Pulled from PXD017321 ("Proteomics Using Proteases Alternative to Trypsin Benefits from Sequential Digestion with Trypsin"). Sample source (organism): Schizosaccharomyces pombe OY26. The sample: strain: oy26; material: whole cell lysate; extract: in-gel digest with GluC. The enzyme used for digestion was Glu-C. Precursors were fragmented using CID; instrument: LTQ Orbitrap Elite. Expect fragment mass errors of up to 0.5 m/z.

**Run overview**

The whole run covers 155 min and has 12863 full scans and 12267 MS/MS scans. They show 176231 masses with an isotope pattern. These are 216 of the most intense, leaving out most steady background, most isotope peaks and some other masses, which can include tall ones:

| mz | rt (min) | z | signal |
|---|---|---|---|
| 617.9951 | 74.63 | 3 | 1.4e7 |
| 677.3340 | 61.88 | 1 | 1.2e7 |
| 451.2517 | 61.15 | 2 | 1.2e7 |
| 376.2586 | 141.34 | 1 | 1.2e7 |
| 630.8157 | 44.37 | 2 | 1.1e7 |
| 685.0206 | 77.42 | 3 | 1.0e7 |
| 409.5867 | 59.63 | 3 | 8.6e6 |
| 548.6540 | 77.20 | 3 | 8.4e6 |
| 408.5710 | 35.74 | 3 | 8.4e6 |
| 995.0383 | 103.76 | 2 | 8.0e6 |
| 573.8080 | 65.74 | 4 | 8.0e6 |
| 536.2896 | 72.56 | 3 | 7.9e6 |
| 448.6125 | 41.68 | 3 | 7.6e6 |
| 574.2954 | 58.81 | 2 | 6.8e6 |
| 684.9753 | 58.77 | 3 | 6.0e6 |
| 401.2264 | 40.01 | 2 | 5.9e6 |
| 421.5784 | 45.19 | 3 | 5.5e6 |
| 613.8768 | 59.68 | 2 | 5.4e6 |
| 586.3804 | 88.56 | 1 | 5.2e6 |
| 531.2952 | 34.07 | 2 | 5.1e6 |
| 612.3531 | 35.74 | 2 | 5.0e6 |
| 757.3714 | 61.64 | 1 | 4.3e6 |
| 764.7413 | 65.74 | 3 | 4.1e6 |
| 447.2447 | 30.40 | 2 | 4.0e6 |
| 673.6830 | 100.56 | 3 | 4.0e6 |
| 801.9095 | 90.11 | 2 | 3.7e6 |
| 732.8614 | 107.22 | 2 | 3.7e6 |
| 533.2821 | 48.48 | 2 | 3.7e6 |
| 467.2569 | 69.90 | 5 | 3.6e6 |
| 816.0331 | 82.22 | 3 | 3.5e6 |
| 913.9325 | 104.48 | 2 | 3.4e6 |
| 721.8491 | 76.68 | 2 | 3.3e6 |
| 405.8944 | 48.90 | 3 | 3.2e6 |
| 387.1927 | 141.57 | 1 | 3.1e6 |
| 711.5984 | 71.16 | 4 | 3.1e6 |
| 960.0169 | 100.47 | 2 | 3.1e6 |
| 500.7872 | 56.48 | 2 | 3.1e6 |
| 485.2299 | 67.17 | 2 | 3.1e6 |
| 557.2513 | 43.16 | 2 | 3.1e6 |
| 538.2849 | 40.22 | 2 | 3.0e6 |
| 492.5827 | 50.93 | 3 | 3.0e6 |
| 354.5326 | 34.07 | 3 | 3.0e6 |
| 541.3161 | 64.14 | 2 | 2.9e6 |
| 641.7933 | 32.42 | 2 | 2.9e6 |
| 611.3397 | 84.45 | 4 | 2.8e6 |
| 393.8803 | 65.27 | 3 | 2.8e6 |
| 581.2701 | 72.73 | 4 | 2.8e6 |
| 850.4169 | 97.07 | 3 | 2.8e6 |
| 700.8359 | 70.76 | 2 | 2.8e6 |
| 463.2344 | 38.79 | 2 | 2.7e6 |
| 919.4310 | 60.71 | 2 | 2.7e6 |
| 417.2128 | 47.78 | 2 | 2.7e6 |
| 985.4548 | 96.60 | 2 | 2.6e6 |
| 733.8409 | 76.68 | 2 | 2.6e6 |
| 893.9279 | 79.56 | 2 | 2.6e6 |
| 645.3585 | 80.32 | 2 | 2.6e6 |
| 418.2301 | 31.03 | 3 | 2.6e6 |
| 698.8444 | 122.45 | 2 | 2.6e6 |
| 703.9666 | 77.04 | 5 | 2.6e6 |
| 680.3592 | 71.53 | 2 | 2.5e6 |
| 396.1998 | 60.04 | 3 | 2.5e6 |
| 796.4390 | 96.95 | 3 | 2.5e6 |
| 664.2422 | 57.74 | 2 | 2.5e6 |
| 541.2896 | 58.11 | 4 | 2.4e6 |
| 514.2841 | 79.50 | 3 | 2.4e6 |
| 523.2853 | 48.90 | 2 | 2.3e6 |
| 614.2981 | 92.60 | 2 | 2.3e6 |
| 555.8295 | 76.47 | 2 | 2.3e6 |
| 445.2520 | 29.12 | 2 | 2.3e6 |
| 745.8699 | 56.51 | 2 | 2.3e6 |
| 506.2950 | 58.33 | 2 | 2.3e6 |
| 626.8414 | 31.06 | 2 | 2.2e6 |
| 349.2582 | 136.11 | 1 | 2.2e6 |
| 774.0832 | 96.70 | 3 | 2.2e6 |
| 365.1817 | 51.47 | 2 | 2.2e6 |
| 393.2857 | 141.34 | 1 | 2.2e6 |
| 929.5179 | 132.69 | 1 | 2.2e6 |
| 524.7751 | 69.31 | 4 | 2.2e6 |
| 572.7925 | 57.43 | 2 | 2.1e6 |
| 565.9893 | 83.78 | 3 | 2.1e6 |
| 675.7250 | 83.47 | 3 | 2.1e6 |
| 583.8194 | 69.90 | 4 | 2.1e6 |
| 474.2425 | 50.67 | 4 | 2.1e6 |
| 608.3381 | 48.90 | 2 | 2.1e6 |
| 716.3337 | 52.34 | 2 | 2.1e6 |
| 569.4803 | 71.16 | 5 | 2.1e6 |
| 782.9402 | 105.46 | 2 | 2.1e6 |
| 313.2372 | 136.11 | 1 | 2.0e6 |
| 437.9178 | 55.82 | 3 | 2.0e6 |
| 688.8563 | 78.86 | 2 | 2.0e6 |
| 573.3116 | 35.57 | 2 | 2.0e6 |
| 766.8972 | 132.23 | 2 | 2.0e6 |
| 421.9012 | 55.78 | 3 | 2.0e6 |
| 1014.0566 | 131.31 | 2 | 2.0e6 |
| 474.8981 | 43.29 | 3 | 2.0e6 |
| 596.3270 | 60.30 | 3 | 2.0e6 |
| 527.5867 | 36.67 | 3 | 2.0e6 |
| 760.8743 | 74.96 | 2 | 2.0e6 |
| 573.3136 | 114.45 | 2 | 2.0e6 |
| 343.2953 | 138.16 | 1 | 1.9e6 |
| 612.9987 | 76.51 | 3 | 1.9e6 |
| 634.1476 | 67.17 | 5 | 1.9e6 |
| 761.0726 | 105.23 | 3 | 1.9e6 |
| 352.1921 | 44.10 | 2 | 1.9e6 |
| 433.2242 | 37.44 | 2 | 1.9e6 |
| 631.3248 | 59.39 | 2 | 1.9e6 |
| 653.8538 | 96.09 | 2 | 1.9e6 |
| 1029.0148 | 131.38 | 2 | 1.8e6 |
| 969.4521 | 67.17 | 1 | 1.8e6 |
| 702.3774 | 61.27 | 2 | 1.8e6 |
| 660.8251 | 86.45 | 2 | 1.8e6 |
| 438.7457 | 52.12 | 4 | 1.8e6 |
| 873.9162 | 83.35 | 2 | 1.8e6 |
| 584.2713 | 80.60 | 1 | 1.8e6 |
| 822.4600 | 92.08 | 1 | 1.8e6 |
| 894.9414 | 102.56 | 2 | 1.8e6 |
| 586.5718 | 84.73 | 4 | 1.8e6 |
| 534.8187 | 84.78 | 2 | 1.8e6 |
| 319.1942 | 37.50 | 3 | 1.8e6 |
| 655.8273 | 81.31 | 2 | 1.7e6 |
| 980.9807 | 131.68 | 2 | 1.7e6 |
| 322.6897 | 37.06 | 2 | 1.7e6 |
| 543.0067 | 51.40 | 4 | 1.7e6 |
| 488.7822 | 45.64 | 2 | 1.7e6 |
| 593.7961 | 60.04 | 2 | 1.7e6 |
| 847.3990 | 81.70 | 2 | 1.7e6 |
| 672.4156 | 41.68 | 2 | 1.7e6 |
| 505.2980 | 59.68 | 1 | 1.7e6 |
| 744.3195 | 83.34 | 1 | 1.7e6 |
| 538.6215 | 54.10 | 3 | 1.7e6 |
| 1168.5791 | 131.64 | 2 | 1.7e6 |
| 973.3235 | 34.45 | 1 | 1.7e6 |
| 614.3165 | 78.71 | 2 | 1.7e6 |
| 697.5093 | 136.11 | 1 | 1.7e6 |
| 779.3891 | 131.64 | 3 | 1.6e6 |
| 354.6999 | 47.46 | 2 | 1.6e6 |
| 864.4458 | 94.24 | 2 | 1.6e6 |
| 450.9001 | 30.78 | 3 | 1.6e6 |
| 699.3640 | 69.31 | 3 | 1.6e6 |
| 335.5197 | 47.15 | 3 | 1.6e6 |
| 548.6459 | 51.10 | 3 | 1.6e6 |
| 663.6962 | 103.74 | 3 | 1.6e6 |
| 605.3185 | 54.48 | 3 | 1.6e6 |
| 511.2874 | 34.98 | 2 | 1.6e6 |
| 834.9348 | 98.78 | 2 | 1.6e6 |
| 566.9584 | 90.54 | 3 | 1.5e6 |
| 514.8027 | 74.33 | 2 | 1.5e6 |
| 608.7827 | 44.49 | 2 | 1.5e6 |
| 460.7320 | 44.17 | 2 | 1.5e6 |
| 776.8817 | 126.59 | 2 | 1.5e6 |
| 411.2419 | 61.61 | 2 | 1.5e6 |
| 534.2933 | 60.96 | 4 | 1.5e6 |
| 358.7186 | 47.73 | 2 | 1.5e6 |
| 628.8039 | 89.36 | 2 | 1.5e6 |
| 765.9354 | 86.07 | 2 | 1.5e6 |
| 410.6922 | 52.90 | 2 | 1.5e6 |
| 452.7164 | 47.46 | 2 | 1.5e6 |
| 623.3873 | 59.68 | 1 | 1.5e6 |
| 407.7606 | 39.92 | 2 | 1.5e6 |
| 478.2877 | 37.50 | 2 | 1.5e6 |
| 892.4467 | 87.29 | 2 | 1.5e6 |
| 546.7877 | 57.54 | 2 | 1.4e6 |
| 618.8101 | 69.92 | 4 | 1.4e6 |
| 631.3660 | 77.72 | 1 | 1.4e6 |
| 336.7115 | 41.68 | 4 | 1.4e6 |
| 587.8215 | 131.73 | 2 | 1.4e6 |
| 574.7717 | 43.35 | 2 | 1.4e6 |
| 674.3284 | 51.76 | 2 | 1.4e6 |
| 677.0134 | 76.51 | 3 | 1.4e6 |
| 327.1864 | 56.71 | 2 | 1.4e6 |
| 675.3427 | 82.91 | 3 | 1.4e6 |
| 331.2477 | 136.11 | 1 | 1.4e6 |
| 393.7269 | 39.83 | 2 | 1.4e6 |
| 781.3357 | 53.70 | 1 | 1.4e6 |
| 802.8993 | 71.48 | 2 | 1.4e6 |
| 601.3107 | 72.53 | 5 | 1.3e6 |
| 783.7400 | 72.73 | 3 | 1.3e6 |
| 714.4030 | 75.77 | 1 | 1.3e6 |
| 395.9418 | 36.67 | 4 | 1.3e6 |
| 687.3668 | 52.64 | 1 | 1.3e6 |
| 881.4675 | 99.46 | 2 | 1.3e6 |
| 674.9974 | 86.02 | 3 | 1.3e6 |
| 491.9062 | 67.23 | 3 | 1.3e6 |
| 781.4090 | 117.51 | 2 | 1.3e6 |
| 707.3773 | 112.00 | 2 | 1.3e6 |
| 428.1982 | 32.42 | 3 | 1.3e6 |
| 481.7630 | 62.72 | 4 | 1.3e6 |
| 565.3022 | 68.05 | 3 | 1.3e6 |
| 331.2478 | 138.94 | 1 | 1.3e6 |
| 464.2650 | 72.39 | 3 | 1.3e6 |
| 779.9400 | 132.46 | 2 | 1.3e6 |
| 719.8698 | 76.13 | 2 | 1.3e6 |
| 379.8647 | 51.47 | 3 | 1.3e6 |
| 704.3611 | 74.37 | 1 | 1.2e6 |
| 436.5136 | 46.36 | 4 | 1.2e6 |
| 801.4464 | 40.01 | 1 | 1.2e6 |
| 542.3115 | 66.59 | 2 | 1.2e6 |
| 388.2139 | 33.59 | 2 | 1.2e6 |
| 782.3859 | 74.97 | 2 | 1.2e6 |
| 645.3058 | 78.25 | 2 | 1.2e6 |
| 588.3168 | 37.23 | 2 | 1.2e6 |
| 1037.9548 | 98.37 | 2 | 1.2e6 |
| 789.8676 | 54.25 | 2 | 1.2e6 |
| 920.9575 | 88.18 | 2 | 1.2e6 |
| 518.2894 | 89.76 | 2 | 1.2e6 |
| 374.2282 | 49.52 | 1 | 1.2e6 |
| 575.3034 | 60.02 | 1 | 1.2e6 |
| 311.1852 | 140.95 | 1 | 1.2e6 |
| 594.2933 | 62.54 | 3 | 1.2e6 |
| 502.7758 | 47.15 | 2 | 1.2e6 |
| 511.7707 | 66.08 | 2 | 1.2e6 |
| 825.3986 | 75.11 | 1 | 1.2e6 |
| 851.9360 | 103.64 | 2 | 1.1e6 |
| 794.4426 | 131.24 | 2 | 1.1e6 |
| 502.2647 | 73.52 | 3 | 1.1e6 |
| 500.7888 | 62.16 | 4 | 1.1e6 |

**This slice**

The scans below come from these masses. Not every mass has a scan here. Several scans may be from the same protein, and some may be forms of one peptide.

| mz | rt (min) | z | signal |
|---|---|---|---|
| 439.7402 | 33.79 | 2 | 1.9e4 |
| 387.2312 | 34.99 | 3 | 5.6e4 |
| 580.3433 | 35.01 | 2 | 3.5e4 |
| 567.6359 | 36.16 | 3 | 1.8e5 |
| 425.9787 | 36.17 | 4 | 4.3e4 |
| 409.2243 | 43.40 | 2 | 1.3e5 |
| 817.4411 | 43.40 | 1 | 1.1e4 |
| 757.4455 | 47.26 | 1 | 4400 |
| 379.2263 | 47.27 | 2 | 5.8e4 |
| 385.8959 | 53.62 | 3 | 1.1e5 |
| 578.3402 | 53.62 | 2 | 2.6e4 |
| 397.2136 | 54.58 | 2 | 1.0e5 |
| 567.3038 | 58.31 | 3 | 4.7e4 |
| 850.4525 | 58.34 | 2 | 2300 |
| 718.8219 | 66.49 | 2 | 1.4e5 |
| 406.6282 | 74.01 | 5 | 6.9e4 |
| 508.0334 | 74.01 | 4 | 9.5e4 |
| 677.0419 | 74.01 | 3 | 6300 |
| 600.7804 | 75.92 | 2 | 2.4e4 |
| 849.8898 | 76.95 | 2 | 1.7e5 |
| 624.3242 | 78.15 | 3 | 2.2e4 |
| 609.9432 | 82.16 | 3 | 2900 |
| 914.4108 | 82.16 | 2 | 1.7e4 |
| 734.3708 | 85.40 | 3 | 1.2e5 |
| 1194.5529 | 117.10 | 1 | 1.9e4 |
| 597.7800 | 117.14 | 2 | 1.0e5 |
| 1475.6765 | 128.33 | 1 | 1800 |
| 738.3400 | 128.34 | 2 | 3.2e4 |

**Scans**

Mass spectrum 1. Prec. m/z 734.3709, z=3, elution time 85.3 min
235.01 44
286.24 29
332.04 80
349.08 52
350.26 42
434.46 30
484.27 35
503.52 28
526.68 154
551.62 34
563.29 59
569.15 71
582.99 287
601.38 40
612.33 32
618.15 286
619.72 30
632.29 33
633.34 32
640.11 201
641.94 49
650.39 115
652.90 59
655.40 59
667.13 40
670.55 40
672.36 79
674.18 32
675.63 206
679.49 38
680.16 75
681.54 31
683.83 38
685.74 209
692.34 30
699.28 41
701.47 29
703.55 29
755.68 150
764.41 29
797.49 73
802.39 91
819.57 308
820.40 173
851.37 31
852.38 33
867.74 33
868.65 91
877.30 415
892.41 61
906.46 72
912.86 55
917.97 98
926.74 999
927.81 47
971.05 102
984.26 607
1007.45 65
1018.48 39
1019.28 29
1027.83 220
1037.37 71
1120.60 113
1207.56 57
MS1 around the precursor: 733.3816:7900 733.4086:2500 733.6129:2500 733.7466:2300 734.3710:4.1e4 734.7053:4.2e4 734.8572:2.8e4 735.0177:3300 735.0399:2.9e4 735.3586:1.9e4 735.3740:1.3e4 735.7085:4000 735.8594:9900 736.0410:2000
Labelled peaks:
m/z 235.01: y2 +SE
m/z 563.29: y5 +NVD
m/z 692.34: y6 +E
m/z 852.38: y7 +C[Carbamidomethyl]
m/z 1037.37: y9 +NA
m/z 484.27: b6
m/z 526.68: b12^2
m/z 582.99: b13^2 +I
m/z 640.11: b14^2 +N
m/z 675.63: b15^2 +A
m/z 755.68: b16^2 +C[Carbamidomethyl]
m/z 819.57: b17^2 +E
m/z 877.30: b18^2 +N
m/z 926.74: b19^2 +V
m/z 618.15: b19^3
m/z 984.26: b20^2 +D
m/z 1027.83: b21^2 +S
m/z 685.74: b21^3
m/z 332.04: y3-H2O
m/z 674.18: y6-H2O
m/z 971.05: y19-H2O^2
m/z 917.97: b19-NH3^2 or b19-H2O^2
Likeliest peptide: GGKGALGVARALINAC[Carbamidomethyl]ENVDSE (99%)
From: C-1-tetrahydrofolate synthase, cytoplasmic (SPBC839.16, Q8WZJ7)

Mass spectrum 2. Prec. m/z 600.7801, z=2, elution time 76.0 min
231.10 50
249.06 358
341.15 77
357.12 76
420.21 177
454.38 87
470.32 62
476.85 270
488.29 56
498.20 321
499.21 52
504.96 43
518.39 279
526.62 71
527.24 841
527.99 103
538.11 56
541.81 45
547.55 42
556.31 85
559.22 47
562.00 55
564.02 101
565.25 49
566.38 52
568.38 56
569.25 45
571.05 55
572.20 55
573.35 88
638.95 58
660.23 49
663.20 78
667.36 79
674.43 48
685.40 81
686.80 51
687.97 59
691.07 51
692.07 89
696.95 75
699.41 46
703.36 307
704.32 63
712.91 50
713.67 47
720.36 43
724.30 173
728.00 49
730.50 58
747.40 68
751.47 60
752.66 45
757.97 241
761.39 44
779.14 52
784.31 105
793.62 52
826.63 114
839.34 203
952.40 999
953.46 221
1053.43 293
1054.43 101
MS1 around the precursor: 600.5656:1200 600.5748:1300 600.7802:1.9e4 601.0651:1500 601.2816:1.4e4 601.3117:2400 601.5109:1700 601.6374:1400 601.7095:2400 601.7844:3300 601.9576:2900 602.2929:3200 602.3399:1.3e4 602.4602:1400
Labelled peaks:
m/z 249.06: y2 +TE
m/z 703.36: y6
m/z 498.20: b4
m/z 724.30: b6 +PE
m/z 839.34: b7 +D
m/z 420.21: b7^2
m/z 952.40: b8 +I
m/z 476.85: b8^2
m/z 1053.43: b9 +T
m/z 527.24: b9^2
m/z 231.10: y2-H2O
m/z 499.21: b4 M+1
m/z 704.32: y6 M+1
m/z 953.46: b8 M+1
m/z 1054.43: b9 M+1
Likeliest peptide: HVNFPEDITE (99%)
From: C-1-tetrahydrofolate synthase, cytoplasmic (SPBC839.16, Q8WZJ7)

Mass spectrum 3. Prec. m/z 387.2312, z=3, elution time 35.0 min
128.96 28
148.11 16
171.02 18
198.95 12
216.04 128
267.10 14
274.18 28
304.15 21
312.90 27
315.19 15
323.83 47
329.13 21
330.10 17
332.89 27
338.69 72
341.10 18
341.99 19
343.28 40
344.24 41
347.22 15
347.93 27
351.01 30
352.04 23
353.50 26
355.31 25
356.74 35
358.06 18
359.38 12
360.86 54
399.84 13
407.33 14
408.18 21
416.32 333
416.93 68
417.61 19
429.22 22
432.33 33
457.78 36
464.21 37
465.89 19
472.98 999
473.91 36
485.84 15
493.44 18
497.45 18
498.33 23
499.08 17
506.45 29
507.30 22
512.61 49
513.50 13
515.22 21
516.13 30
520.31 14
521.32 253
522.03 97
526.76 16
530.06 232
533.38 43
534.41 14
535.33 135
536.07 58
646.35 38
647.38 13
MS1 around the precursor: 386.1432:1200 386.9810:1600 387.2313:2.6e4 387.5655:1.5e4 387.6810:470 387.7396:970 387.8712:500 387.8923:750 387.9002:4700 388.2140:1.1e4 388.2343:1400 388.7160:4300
Labelled peaks:
m/z 304.15: y2 +RE
m/z 432.33: y3 +K
m/z 533.38: y4 +T
m/z 646.35: y5 +L
m/z 323.83: y5^2
m/z 416.32: y7^2 +GK
m/z 472.98: y8^2 +L
m/z 530.06: y9^2 +N
m/z 216.04: b2 +TN
m/z 329.13: b3 +L
m/z 534.41: y4 M+1
m/z 647.38: y5 M+1
Likeliest peptide: TNLGKLTKRE (99%)
From: C-1-tetrahydrofolate synthase, cytoplasmic (SPBC839.16, Q8WZJ7)

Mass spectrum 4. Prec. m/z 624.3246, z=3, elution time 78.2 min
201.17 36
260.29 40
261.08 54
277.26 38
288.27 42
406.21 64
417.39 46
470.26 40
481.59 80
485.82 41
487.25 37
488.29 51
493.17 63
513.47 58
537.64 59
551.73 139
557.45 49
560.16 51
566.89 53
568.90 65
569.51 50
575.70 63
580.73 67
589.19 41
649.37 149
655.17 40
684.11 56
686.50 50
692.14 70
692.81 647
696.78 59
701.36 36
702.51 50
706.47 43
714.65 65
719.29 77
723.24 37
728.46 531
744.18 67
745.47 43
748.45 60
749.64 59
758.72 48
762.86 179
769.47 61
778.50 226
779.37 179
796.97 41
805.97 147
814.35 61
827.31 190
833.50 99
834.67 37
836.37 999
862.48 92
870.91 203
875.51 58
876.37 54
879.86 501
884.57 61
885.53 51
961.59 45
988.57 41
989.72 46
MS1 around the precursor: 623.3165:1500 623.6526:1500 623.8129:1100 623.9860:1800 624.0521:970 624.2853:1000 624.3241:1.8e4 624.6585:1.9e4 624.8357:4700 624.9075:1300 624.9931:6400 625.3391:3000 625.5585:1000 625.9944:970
Labelled peaks:
m/z 261.08: y2 +LE
m/z 487.25: y4 +LL
m/z 702.51: y6 +SK
m/z 568.90: y10^2
m/z 778.50: y14^2
m/z 836.37: y15^2 +D
m/z 879.86: y16^2 +S
m/z 201.17: b2 +LS
m/z 488.29: b5 +DTA
m/z 805.97: b15^2
m/z 862.48: b16^2 +L
m/z 551.73: y15-H2O^3
m/z 692.81: b13^2 or y12^2
m/z 827.31: y15-H2O^2 or y15-NH3^2
m/z 870.91: y16-NH3^2 or y16-H2O^2
Likeliest peptide: LSDTASC[Carbamidomethyl]PLSHSKLLLE (99%)
From: ATP-dependent helicase fft2 (fft2, O74842)

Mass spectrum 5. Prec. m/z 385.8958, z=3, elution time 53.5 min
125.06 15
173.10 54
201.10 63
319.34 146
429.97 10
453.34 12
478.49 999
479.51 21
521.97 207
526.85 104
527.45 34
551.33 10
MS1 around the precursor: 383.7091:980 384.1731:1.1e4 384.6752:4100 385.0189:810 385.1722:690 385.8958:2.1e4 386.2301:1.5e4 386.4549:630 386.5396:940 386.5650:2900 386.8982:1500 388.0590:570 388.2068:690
Labelled peaks:
m/z 478.49: y8^2
m/z 319.34: y8^3
m/z 521.97: y9^2 +S
m/z 201.10: b2 +LS
m/z 173.10: a2
Likeliest peptide: LSPLAKERLE (90%)
From: C-1-tetrahydrofolate synthase, cytoplasmic (SPBC839.16, Q8WZJ7)

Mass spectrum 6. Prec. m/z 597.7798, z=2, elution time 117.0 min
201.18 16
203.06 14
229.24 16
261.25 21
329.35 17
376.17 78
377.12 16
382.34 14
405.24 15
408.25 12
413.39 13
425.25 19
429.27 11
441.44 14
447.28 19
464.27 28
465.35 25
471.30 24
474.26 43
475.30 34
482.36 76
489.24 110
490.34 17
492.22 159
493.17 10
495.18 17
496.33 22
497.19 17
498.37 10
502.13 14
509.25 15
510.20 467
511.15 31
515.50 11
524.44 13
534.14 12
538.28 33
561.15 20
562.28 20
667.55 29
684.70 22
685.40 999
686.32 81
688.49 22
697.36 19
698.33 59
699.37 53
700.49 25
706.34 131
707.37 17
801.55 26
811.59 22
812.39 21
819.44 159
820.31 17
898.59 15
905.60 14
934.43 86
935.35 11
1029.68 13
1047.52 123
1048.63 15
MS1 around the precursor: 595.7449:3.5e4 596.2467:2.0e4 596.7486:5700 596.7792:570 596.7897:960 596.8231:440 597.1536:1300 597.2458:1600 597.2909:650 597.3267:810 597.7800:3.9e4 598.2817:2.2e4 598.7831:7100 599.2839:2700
Labelled peaks:
m/z 261.25: y2 +LE
m/z 376.17: y3 +D
m/z 489.24: y4 +L
m/z 685.40: y6 +PV
m/z 510.20: b5
m/z 706.34: b7 +PV
m/z 819.44: b8 +L
m/z 934.43: b9 +D
m/z 1047.52: b10 +L
m/z 471.30: y4-H2O
m/z 492.22: b5-H2O
m/z 377.12: y3 M+1
m/z 490.34: y4 M+1
m/z 493.17: b5-H2O M+1
m/z 511.15: b5 M+1
m/z 686.32: y6 M+1
m/z 707.37: b7 M+1
m/z 820.31: b8 M+1
m/z 935.35: b9 M+1
m/z 1048.63: b10 M+1
Likeliest peptide: DSSGYPVLDLE (99%)
From: Aspartic proteinase sxa1 (sxa1, P32834)

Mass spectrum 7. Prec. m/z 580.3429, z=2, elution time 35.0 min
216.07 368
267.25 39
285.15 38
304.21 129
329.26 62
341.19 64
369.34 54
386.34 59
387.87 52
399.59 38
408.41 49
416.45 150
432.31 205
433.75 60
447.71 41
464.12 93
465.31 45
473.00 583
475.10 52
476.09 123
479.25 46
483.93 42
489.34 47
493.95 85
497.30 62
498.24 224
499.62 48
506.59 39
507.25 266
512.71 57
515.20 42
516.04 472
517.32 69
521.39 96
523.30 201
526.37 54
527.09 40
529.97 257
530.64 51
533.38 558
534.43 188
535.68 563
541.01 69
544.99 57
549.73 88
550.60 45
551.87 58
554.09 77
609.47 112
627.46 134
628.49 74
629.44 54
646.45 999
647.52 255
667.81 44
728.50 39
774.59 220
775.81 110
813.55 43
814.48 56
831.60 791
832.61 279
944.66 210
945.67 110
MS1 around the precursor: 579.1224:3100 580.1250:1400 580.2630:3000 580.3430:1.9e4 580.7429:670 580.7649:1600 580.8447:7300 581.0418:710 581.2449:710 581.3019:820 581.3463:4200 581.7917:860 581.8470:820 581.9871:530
The same neutral mass as scan 3, at another charge and at about the same time. Shared peaks include that scan's b3, y2, y3, y4, y5, y7^2, y8^2 and y9^2.
Labelled peaks:
m/z 304.21: y2 +RE
m/z 432.31: y3 +K
m/z 533.38: y4 +T
m/z 646.45: y5 +L
m/z 774.59: y6 +K
m/z 387.87: y6^2
m/z 831.60: y7 +G
m/z 416.45: y7^2
m/z 944.66: y8 +L
m/z 473.00: y8^2
m/z 529.97: y9^2 +N
m/z 216.07: b2 +TN
m/z 329.26: b3 +L
m/z 386.34: b4 +G
m/z 627.46: b6 +KL
m/z 728.50: b7 +T
m/z 813.55: y7-H2O
m/z 814.48: y7-NH3
m/z 369.34: b4-NH3
m/z 497.30: b5-NH3
m/z 609.47: b6-H2O
m/z 534.43: y4 M+1
m/z 647.52: y5 M+1
m/z 832.61: y7 M+1
m/z 945.67: y8 M+1
Likeliest peptide: TNLGKLTKRE (99%)
From: C-1-tetrahydrofolate synthase, cytoplasmic (SPBC839.16, Q8WZJ7)

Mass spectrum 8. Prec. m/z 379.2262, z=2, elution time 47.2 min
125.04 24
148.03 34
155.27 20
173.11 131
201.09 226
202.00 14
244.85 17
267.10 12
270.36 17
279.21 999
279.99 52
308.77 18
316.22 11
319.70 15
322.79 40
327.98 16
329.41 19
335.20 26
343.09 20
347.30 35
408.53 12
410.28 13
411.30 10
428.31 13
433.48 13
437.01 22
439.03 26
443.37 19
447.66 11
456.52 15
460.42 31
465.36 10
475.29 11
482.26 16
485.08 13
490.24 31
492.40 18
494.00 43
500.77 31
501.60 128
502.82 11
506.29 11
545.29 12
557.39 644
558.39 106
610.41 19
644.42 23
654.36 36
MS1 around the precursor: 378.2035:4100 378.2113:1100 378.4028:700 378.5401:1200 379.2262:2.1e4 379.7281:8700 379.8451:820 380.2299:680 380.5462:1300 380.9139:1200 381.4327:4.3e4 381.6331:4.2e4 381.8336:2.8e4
Relative to scan 5, the neutral mass is about 398.23 Da lighter. Shared peaks include that scan's b2. Moved by the same mass, divided by the ion's charge: that scan's y8^2 to 279.21 (y5^2 here), y9^2 to 322.79 (y6^2 here).
Labelled peaks:
m/z 148.03: y1 +E
m/z 347.30: y3 +AK
m/z 460.42: y4 +L
m/z 557.39: y5 +P
m/z 279.21: y5^2
m/z 644.42: y6 +S
m/z 322.79: y6^2
m/z 201.09: b2 +LS
m/z 173.11: a2
m/z 558.39: y5 M+1
Likeliest peptide: LSPLAKE (99%)
From: C-1-tetrahydrofolate synthase, cytoplasmic (SPBC839.16, Q8WZJ7)

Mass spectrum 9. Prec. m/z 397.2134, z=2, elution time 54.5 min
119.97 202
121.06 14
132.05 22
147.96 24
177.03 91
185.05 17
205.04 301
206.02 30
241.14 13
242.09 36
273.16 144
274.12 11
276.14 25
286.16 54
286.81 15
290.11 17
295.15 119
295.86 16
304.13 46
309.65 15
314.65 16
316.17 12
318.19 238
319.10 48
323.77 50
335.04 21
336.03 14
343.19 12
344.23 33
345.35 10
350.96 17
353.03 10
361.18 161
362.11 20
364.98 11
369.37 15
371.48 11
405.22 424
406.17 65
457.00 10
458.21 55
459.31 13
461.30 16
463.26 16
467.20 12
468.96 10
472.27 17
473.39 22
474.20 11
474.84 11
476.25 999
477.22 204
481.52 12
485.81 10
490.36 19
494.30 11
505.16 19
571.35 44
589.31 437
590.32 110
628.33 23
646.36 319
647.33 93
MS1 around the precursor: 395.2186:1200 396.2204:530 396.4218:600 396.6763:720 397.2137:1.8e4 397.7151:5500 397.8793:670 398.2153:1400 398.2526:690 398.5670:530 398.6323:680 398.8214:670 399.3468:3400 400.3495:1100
Labelled peaks:
m/z 147.96: y1 +E
m/z 304.13: y2 +R
m/z 405.22: y3 +T
m/z 476.25: y4 +A
m/z 589.31: y5 +L
m/z 295.15: y5^2
m/z 646.36: y6 +G
m/z 205.04: b2 +FG
m/z 318.19: b3 +L
m/z 458.21: y4-H2O
m/z 571.35: y5-H2O
m/z 177.03: a2
m/z 361.18: a4
m/z 406.17: y3 M+1
m/z 459.31: y4-H2O M+1
m/z 477.22: y4 M+1
m/z 590.32: y5 M+1
m/z 647.33: y6 M+1
Likeliest peptide: FGLATRE (99%)
From: Aspartic proteinase sxa1 (sxa1, P32834)

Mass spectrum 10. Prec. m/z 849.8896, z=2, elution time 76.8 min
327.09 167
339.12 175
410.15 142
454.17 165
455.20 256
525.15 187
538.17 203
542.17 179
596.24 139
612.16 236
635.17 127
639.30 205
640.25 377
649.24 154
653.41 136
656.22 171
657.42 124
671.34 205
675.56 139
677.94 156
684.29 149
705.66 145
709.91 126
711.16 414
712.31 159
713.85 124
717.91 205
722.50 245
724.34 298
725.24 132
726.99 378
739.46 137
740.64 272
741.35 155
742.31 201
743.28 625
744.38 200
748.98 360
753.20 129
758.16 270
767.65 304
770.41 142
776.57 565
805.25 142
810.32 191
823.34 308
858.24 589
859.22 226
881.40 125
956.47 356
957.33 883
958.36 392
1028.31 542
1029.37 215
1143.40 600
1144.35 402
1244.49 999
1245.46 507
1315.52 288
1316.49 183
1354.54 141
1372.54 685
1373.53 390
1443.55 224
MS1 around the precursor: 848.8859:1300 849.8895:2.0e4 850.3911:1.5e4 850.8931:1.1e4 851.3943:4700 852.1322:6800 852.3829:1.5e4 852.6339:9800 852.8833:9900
Labelled peaks:
m/z 542.17: y4
m/z 656.22: y5 +N
m/z 743.28: y6 +S
m/z 858.24: y7 +D
m/z 957.33: y8 +V
m/z 1028.31: y9 +A
m/z 1143.40: y10 +D
m/z 1244.49: y11 +T
m/z 1315.52: y12 +A
m/z 1372.54: y13 +G
m/z 1443.55: y14 +A
m/z 722.50: y14^2
m/z 327.09: b4
m/z 455.20: b6 +GA
m/z 671.34: b8 +TD
m/z 742.31: b9 +A
m/z 956.47: b11 +VD
m/z 776.57: b16^2
m/z 525.15: y4-NH3
m/z 1354.54: y13-H2O
m/z 538.17: b7-H2O
m/z 724.34: b9-H2O
m/z 823.34: b10-H2O
m/z 744.38: y6 M+1
m/z 859.22: y7 M+1
m/z 958.36: y8 M+1
m/z 1029.37: y9 M+1
m/z 1144.35: y10 M+1
m/z 1245.46: y11 M+1
m/z 1316.49: y12 M+1
m/z 1373.53: y13 M+1
Likeliest peptide: ALAAGATDAVDSNHWAE (99%)
From: C-1-tetrahydrofolate synthase, cytoplasmic (SPBC839.16, Q8WZJ7)

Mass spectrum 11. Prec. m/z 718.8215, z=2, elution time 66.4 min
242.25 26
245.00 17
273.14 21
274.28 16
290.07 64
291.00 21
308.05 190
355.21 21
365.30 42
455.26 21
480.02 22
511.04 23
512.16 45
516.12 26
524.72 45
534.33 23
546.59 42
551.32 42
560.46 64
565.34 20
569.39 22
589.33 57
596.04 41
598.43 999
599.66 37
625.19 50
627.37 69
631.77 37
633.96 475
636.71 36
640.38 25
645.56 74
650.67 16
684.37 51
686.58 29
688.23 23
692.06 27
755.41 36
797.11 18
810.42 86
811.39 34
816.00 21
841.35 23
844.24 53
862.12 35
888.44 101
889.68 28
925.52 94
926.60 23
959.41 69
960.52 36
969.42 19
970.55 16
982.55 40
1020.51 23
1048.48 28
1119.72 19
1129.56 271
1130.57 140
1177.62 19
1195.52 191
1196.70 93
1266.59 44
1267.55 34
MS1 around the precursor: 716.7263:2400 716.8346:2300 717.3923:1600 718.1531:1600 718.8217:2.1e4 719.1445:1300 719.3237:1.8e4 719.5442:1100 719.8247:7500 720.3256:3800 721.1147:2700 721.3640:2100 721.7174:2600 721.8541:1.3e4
Labelled peaks:
m/z 308.05: y2 +C[Carbamidomethyl]E
m/z 455.26: y3 +F
m/z 512.16: y4 +G
m/z 627.37: y5 +D
m/z 841.35: y7 +DV
m/z 969.42: y8 +K
m/z 1195.52: y10 +PE
m/z 598.43: y10^2
m/z 1266.59: y11 +A
m/z 633.96: y11^2
m/z 242.25: b3 +AVA
m/z 810.42: b8
m/z 925.52: b9 +D
m/z 982.55: b10 +G
m/z 1129.56: b11 +F
m/z 290.07: y2-H2O
m/z 811.39: b8 M+1
m/z 926.60: b9 M+1
m/z 1130.57: b11 M+1
m/z 1196.70: y10 M+1
m/z 1267.55: y11 M+1
Likeliest peptide: AVAPEKDVDGFC[Carbamidomethyl]E (99%)
From: C-1-tetrahydrofolate synthase, cytoplasmic (SPBC839.16, Q8WZJ7)

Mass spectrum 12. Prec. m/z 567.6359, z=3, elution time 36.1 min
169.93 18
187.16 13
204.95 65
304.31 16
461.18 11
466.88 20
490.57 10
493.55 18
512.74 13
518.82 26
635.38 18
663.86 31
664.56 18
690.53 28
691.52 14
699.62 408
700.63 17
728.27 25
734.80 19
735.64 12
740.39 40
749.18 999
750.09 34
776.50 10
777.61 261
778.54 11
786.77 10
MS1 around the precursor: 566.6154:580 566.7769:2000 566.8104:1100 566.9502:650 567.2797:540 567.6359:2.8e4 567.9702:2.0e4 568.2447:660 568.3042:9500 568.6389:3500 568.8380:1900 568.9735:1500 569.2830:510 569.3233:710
Labelled peaks:
m/z 204.95: y2 +GE
m/z 699.62: y13^2
m/z 749.18: b14^2
m/z 777.61: b15^2 +G
m/z 518.82: b15^3
Likeliest peptide: QSSKRKEVANSLPAGE (90%)
From: Protein transport protein sec1 (sec1, O94590)

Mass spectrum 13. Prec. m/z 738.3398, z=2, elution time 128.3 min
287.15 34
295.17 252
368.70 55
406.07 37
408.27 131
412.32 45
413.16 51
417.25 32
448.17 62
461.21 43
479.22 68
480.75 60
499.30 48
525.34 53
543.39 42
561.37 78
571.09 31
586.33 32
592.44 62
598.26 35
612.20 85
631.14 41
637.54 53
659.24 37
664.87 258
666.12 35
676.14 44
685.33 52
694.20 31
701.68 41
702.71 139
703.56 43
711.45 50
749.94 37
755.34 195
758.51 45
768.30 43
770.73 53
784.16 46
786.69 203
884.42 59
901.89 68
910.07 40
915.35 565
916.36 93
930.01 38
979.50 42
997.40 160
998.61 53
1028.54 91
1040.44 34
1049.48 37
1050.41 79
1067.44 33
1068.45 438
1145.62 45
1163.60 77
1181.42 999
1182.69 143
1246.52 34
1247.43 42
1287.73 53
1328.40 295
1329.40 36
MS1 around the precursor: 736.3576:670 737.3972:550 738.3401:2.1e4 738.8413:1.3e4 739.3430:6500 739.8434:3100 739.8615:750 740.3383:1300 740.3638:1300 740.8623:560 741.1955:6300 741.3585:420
Labelled peaks:
m/z 295.17: y2 +FE
m/z 408.27: y3 +L
m/z 479.22: y4 +A
m/z 592.44: y5 +L
m/z 755.34: y6 +Y
m/z 915.35: y7 +C[Carbamidomethyl]
m/z 1028.54: y8 +I
m/z 1287.73: y11 +SGD
m/z 448.17: b5
m/z 561.37: b6 +I
m/z 884.42: b8 +C[Carbamidomethyl]Y
m/z 997.40: b9 +L
m/z 1068.45: b10 +A
m/z 1181.42: b11 +L
m/z 1328.40: b12 +F
m/z 461.21: y4-H2O
m/z 1182.69: y10-H2O
m/z 979.50: b9-H2O
m/z 1050.41: b10-H2O
m/z 1163.60: b11-H2O
m/z 1040.44: a10
m/z 916.36: y7 M+1
m/z 1329.40: b12 M+1
Likeliest peptide: STSGDIC[Carbamidomethyl]YLALFE (99%)
From: Aspartic proteinase sxa1 (sxa1, P32834)

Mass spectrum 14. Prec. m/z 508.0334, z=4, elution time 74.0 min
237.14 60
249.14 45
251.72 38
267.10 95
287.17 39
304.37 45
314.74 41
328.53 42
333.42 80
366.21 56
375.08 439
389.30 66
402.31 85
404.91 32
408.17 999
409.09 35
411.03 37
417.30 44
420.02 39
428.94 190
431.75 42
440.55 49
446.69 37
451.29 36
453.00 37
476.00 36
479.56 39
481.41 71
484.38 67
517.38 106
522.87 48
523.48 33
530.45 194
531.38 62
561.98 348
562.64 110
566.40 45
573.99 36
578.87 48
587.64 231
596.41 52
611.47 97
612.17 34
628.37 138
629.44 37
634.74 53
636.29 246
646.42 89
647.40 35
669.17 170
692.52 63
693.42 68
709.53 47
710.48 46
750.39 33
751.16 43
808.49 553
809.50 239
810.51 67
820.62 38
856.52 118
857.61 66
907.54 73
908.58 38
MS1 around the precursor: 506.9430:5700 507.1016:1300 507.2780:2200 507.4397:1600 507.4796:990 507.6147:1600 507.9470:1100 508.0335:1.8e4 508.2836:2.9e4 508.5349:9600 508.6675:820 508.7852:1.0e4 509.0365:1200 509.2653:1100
Labelled peaks:
m/z 517.38: y4
m/z 646.42: y5 +E
m/z 856.52: y7 +PI
m/z 428.94: y7^2
m/z 561.98: y9^2 +HE
m/z 375.08: y9^3
m/z 611.47: y10^2 +V
m/z 408.17: y10^3
m/z 669.17: y11^2 +D
m/z 750.39: y12^2 +Y
m/z 417.30: b3 +FRL
m/z 530.45: b4 +L
m/z 693.42: b5 +Y
m/z 808.49: b6 +D
m/z 907.54: b7 +V
m/z 522.87: b8^2 +H
m/z 587.64: b9^2 +E
m/z 636.29: b10^2 +P
m/z 692.52: b11^2 +I
m/z 287.17: b2-NH3
m/z 531.38: b4 M+1
m/z 647.40: y5 M+1
m/z 809.50: b6 M+1
m/z 857.61: y7 M+1
m/z 908.58: b7 M+1
Likeliest peptide: FRLLYDVHEPIEKKIE (99%)
From: C-1-tetrahydrofolate synthase, cytoplasmic (SPBC839.16, Q8WZJ7)

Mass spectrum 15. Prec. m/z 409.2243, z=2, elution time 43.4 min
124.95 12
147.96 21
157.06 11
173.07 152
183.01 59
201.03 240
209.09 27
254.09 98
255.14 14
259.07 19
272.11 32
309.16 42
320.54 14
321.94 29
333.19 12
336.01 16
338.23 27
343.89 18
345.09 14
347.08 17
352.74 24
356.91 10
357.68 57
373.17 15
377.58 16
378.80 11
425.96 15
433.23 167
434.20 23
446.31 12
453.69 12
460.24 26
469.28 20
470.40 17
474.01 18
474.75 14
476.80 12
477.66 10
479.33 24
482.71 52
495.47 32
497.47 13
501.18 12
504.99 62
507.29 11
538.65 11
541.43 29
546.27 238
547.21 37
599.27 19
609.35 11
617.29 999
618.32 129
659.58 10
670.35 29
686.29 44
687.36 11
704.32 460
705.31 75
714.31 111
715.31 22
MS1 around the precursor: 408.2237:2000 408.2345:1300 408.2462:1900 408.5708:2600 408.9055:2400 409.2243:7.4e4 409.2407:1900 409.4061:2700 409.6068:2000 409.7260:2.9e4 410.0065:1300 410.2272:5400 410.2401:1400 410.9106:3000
Labelled peaks:
m/z 147.96: y1 +E
m/z 433.23: y3 +RE
m/z 546.27: y4 +I
m/z 617.29: y5 +A
m/z 309.16: y5^2
m/z 704.32: y6 +S
m/z 352.74: y6^2
m/z 201.03: b2 +IS
m/z 272.11: b3 +A
m/z 541.43: b5 +IR
m/z 670.35: b6 +E
m/z 686.29: y6-H2O
m/z 183.01: b2-H2O
m/z 254.09: b3-H2O
m/z 173.07: a2
m/z 434.20: y3 M+1
m/z 547.21: y4 M+1
m/z 618.32: y5 M+1
m/z 687.36: y6-H2O M+1
m/z 705.31: y6 M+1
Likeliest peptide: ISAIREE (99%)
From: C-1-tetrahydrofolate synthase, cytoplasmic (SPBC839.16, Q8WZJ7)

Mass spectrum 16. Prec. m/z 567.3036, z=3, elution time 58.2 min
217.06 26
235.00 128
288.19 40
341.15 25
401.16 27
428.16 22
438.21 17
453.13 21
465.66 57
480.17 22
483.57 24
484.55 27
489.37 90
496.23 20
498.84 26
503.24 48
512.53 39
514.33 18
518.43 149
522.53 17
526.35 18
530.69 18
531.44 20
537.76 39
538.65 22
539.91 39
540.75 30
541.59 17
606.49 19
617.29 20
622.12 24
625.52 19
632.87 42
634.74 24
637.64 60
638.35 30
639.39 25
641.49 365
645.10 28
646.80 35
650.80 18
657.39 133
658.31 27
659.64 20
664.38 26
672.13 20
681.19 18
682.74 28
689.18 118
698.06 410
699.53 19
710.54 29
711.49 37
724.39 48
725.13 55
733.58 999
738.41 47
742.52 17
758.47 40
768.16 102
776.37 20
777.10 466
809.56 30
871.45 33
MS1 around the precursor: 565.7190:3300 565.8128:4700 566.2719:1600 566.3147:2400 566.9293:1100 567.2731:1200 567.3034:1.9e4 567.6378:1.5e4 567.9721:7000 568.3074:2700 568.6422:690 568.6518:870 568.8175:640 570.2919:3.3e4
Labelled peaks:
m/z 235.00: y2 +SE
m/z 758.47: y14^2
m/z 341.15: b3 +IAR
m/z 428.16: b4 +S
m/z 657.39: b6 +QT
m/z 498.84: b9^2 +PKN
m/z 641.49: b12^2 +IGD
m/z 698.06: b13^2 +L
m/z 733.58: b14^2 +A
m/z 489.37: b14^3
m/z 777.10: b15^2 +S
m/z 518.43: b15^3
m/z 217.06: y2-H2O
m/z 689.18: b13-H2O^2
m/z 768.16: b15-H2O^2
m/z 658.31: b6 M+1
Likeliest peptide: IARSQTPKNIGDLASE (98%)
From: C-1-tetrahydrofolate synthase, cytoplasmic (SPBC839.16, Q8WZJ7)

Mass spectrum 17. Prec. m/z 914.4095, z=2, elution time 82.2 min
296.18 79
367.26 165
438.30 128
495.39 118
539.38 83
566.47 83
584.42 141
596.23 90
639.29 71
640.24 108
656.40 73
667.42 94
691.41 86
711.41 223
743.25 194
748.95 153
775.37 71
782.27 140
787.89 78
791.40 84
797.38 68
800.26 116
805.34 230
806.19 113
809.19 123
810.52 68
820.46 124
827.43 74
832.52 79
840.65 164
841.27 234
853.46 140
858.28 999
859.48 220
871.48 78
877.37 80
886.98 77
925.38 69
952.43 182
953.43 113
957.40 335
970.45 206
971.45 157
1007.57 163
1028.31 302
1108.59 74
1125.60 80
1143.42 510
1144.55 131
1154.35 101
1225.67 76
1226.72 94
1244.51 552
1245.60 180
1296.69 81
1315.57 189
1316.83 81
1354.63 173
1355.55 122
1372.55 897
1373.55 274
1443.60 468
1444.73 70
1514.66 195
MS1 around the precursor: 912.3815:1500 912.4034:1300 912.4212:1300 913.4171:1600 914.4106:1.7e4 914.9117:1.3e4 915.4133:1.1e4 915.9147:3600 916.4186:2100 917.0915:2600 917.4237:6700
Compared with scan 10, the neutral mass is about 129.04 Da heavier. The peaks in common include scan 10's y7, y8, y9, y10, y11, y12, y13 and y14. Moved by the same mass: that scan's b6 to 584.42 (b7 here), b8 to 800.26 (b9 here), b9 to 871.48 (b10 here).
Labelled peaks:
m/z 656.40: y5
m/z 743.25: y6 +S
m/z 858.28: y7 +D
m/z 957.40: y8 +V
m/z 1028.31: y9 +A
m/z 1143.42: y10 +D
m/z 1244.51: y11 +T
m/z 1315.57: y12 +A
m/z 1372.55: y13 +G
m/z 1443.60: y14 +A
m/z 1514.66: y15 +A
m/z 584.42: b7
m/z 800.26: b9 +TD
m/z 871.48: b10 +A
m/z 970.45: b11 +V
m/z 639.29: y5-NH3
m/z 841.27: y7-NH3
m/z 1354.63: y13-H2O
m/z 748.95: y15-H2O^2
m/z 296.18: b3-H2O
m/z 367.26: b4-H2O
m/z 438.30: b5-H2O
m/z 667.42: b8-H2O
m/z 782.27: b9-H2O
m/z 853.46: b10-H2O
m/z 952.43: b11-H2O
m/z 805.34: b16^2 or y16-H2O^2
m/z 859.48: y7 M+1
m/z 953.43: b11-H2O M+1
m/z 971.45: b11 M+1
m/z 1144.55: y10 M+1
m/z 1245.60: y11 M+1
m/z 1373.55: y13 M+1
m/z 1444.73: y14 M+1
Likeliest peptide: EALAAGATDAVDSNHWAE (99%)
From: C-1-tetrahydrofolate synthase, cytoplasmic (SPBC839.16, Q8WZJ7)

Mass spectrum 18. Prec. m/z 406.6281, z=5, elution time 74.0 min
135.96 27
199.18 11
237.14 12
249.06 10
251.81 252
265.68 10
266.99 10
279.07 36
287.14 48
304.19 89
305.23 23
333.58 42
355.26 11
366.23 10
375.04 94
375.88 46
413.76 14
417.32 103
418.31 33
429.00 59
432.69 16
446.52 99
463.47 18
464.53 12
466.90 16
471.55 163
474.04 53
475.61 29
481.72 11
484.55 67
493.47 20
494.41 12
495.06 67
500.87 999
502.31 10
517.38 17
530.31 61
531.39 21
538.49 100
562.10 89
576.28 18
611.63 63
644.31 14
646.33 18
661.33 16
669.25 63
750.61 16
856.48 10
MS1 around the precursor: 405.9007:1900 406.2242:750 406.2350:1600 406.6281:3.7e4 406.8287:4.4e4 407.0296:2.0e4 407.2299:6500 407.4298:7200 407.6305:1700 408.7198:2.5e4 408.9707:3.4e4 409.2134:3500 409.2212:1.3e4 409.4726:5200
The same neutral mass as scan 14, in a different charge state and at about the same time. Recurring here: that scan's b3, b4, y7^2, y9^2, y9^3, y10^2 and y11^2.
Labelled peaks:
m/z 429.00: y7^2
m/z 493.47: y8^2 +E
m/z 562.10: y9^2 +H
m/z 375.04: y9^3
m/z 611.63: y10^2 +V
m/z 669.25: y11^2 +D
m/z 446.52: y11^3
m/z 500.87: y12^3 +Y
m/z 538.49: y13^3 +L
m/z 304.19: b2 +FR
m/z 417.32: b3 +L
m/z 530.31: b4 +L
m/z 287.14: b2-NH3
m/z 135.96: imm(Y)
m/z 418.31: b3 M+1
m/z 531.39: b4 M+1
Likeliest peptide: FRLLYDVHEPIEKKIE (99%)
From: C-1-tetrahydrofolate synthase, cytoplasmic (SPBC839.16, Q8WZJ7)

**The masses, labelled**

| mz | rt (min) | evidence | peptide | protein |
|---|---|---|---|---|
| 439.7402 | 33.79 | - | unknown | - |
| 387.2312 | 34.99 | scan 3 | TNLGKLTKRE | SPBC839.16 |
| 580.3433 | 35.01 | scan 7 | TNLGKLTKRE | SPBC839.16 |
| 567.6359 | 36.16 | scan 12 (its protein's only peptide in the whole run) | QSSKRKEVANSLPAGE | sec1 (rests on one peptide) |
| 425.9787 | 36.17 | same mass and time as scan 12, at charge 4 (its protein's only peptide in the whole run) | QSSKRKEVANSLPAGE | sec1 (rests on one peptide) |
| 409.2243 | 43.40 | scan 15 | ISAIREE | SPBC839.16 |
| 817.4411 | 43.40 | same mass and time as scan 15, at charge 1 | ISAIREE | SPBC839.16 |
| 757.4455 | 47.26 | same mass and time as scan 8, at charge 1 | LSPLAKE | SPBC839.16 |
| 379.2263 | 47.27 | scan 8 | LSPLAKE | SPBC839.16 |
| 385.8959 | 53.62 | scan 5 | LSPLAKERLE | SPBC839.16 |
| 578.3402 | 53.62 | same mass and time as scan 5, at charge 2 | LSPLAKERLE | SPBC839.16 |
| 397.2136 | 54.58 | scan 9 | FGLATRE | sxa1 |
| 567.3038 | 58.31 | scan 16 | IARSQTPKNIGDLASE | SPBC839.16 |
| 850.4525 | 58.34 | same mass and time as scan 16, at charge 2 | IARSQTPKNIGDLASE | SPBC839.16 |
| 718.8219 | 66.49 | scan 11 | AVAPEKDVDGFC[Carbamidomethyl]E | SPBC839.16 |
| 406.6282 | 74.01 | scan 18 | FRLLYDVHEPIEKKIE | SPBC839.16 |
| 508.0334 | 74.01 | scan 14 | FRLLYDVHEPIEKKIE | SPBC839.16 |
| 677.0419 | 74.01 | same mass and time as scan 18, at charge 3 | FRLLYDVHEPIEKKIE | SPBC839.16 |
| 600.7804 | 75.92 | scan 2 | HVNFPEDITE | SPBC839.16 |
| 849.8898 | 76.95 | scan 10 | ALAAGATDAVDSNHWAE | SPBC839.16 |
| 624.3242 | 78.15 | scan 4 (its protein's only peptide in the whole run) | LSDTASC[Carbamidomethyl]PLSHSKLLLE | fft2 (rests on one peptide) |
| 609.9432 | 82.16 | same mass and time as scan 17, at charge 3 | EALAAGATDAVDSNHWAE | SPBC839.16 |
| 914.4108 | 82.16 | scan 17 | EALAAGATDAVDSNHWAE | SPBC839.16 |
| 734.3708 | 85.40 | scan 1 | GGKGALGVARALINAC[Carbamidomethyl]ENVDSE | SPBC839.16 |
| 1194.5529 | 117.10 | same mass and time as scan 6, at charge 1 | DSSGYPVLDLE | sxa1 |
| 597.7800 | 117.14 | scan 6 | DSSGYPVLDLE | sxa1 |
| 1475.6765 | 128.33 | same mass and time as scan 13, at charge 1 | STSGDIC[Carbamidomethyl]YLALFE | sxa1 |
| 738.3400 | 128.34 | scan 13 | STSGDIC[Carbamidomethyl]YLALFE | sxa1 |

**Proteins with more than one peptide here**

- Scans 1, 2, 3, 5, 7, 8, 10, 11, 14, 15, 16, 17 and 18: 11 peptides of C-1-tetrahydrofolate synthase, cytoplasmic (SPBC839.16, Q8WZJ7). These scans cover residues 67-76, 113-135, 316-331, 769-830 and 844-853 of its 937 residues.
- Scans 6, 9 and 13: 3 peptides of Aspartic proteinase sxa1 (sxa1, P32834). These scans cover residues 59-69, 190-196 and 392-404 of its 533 residues.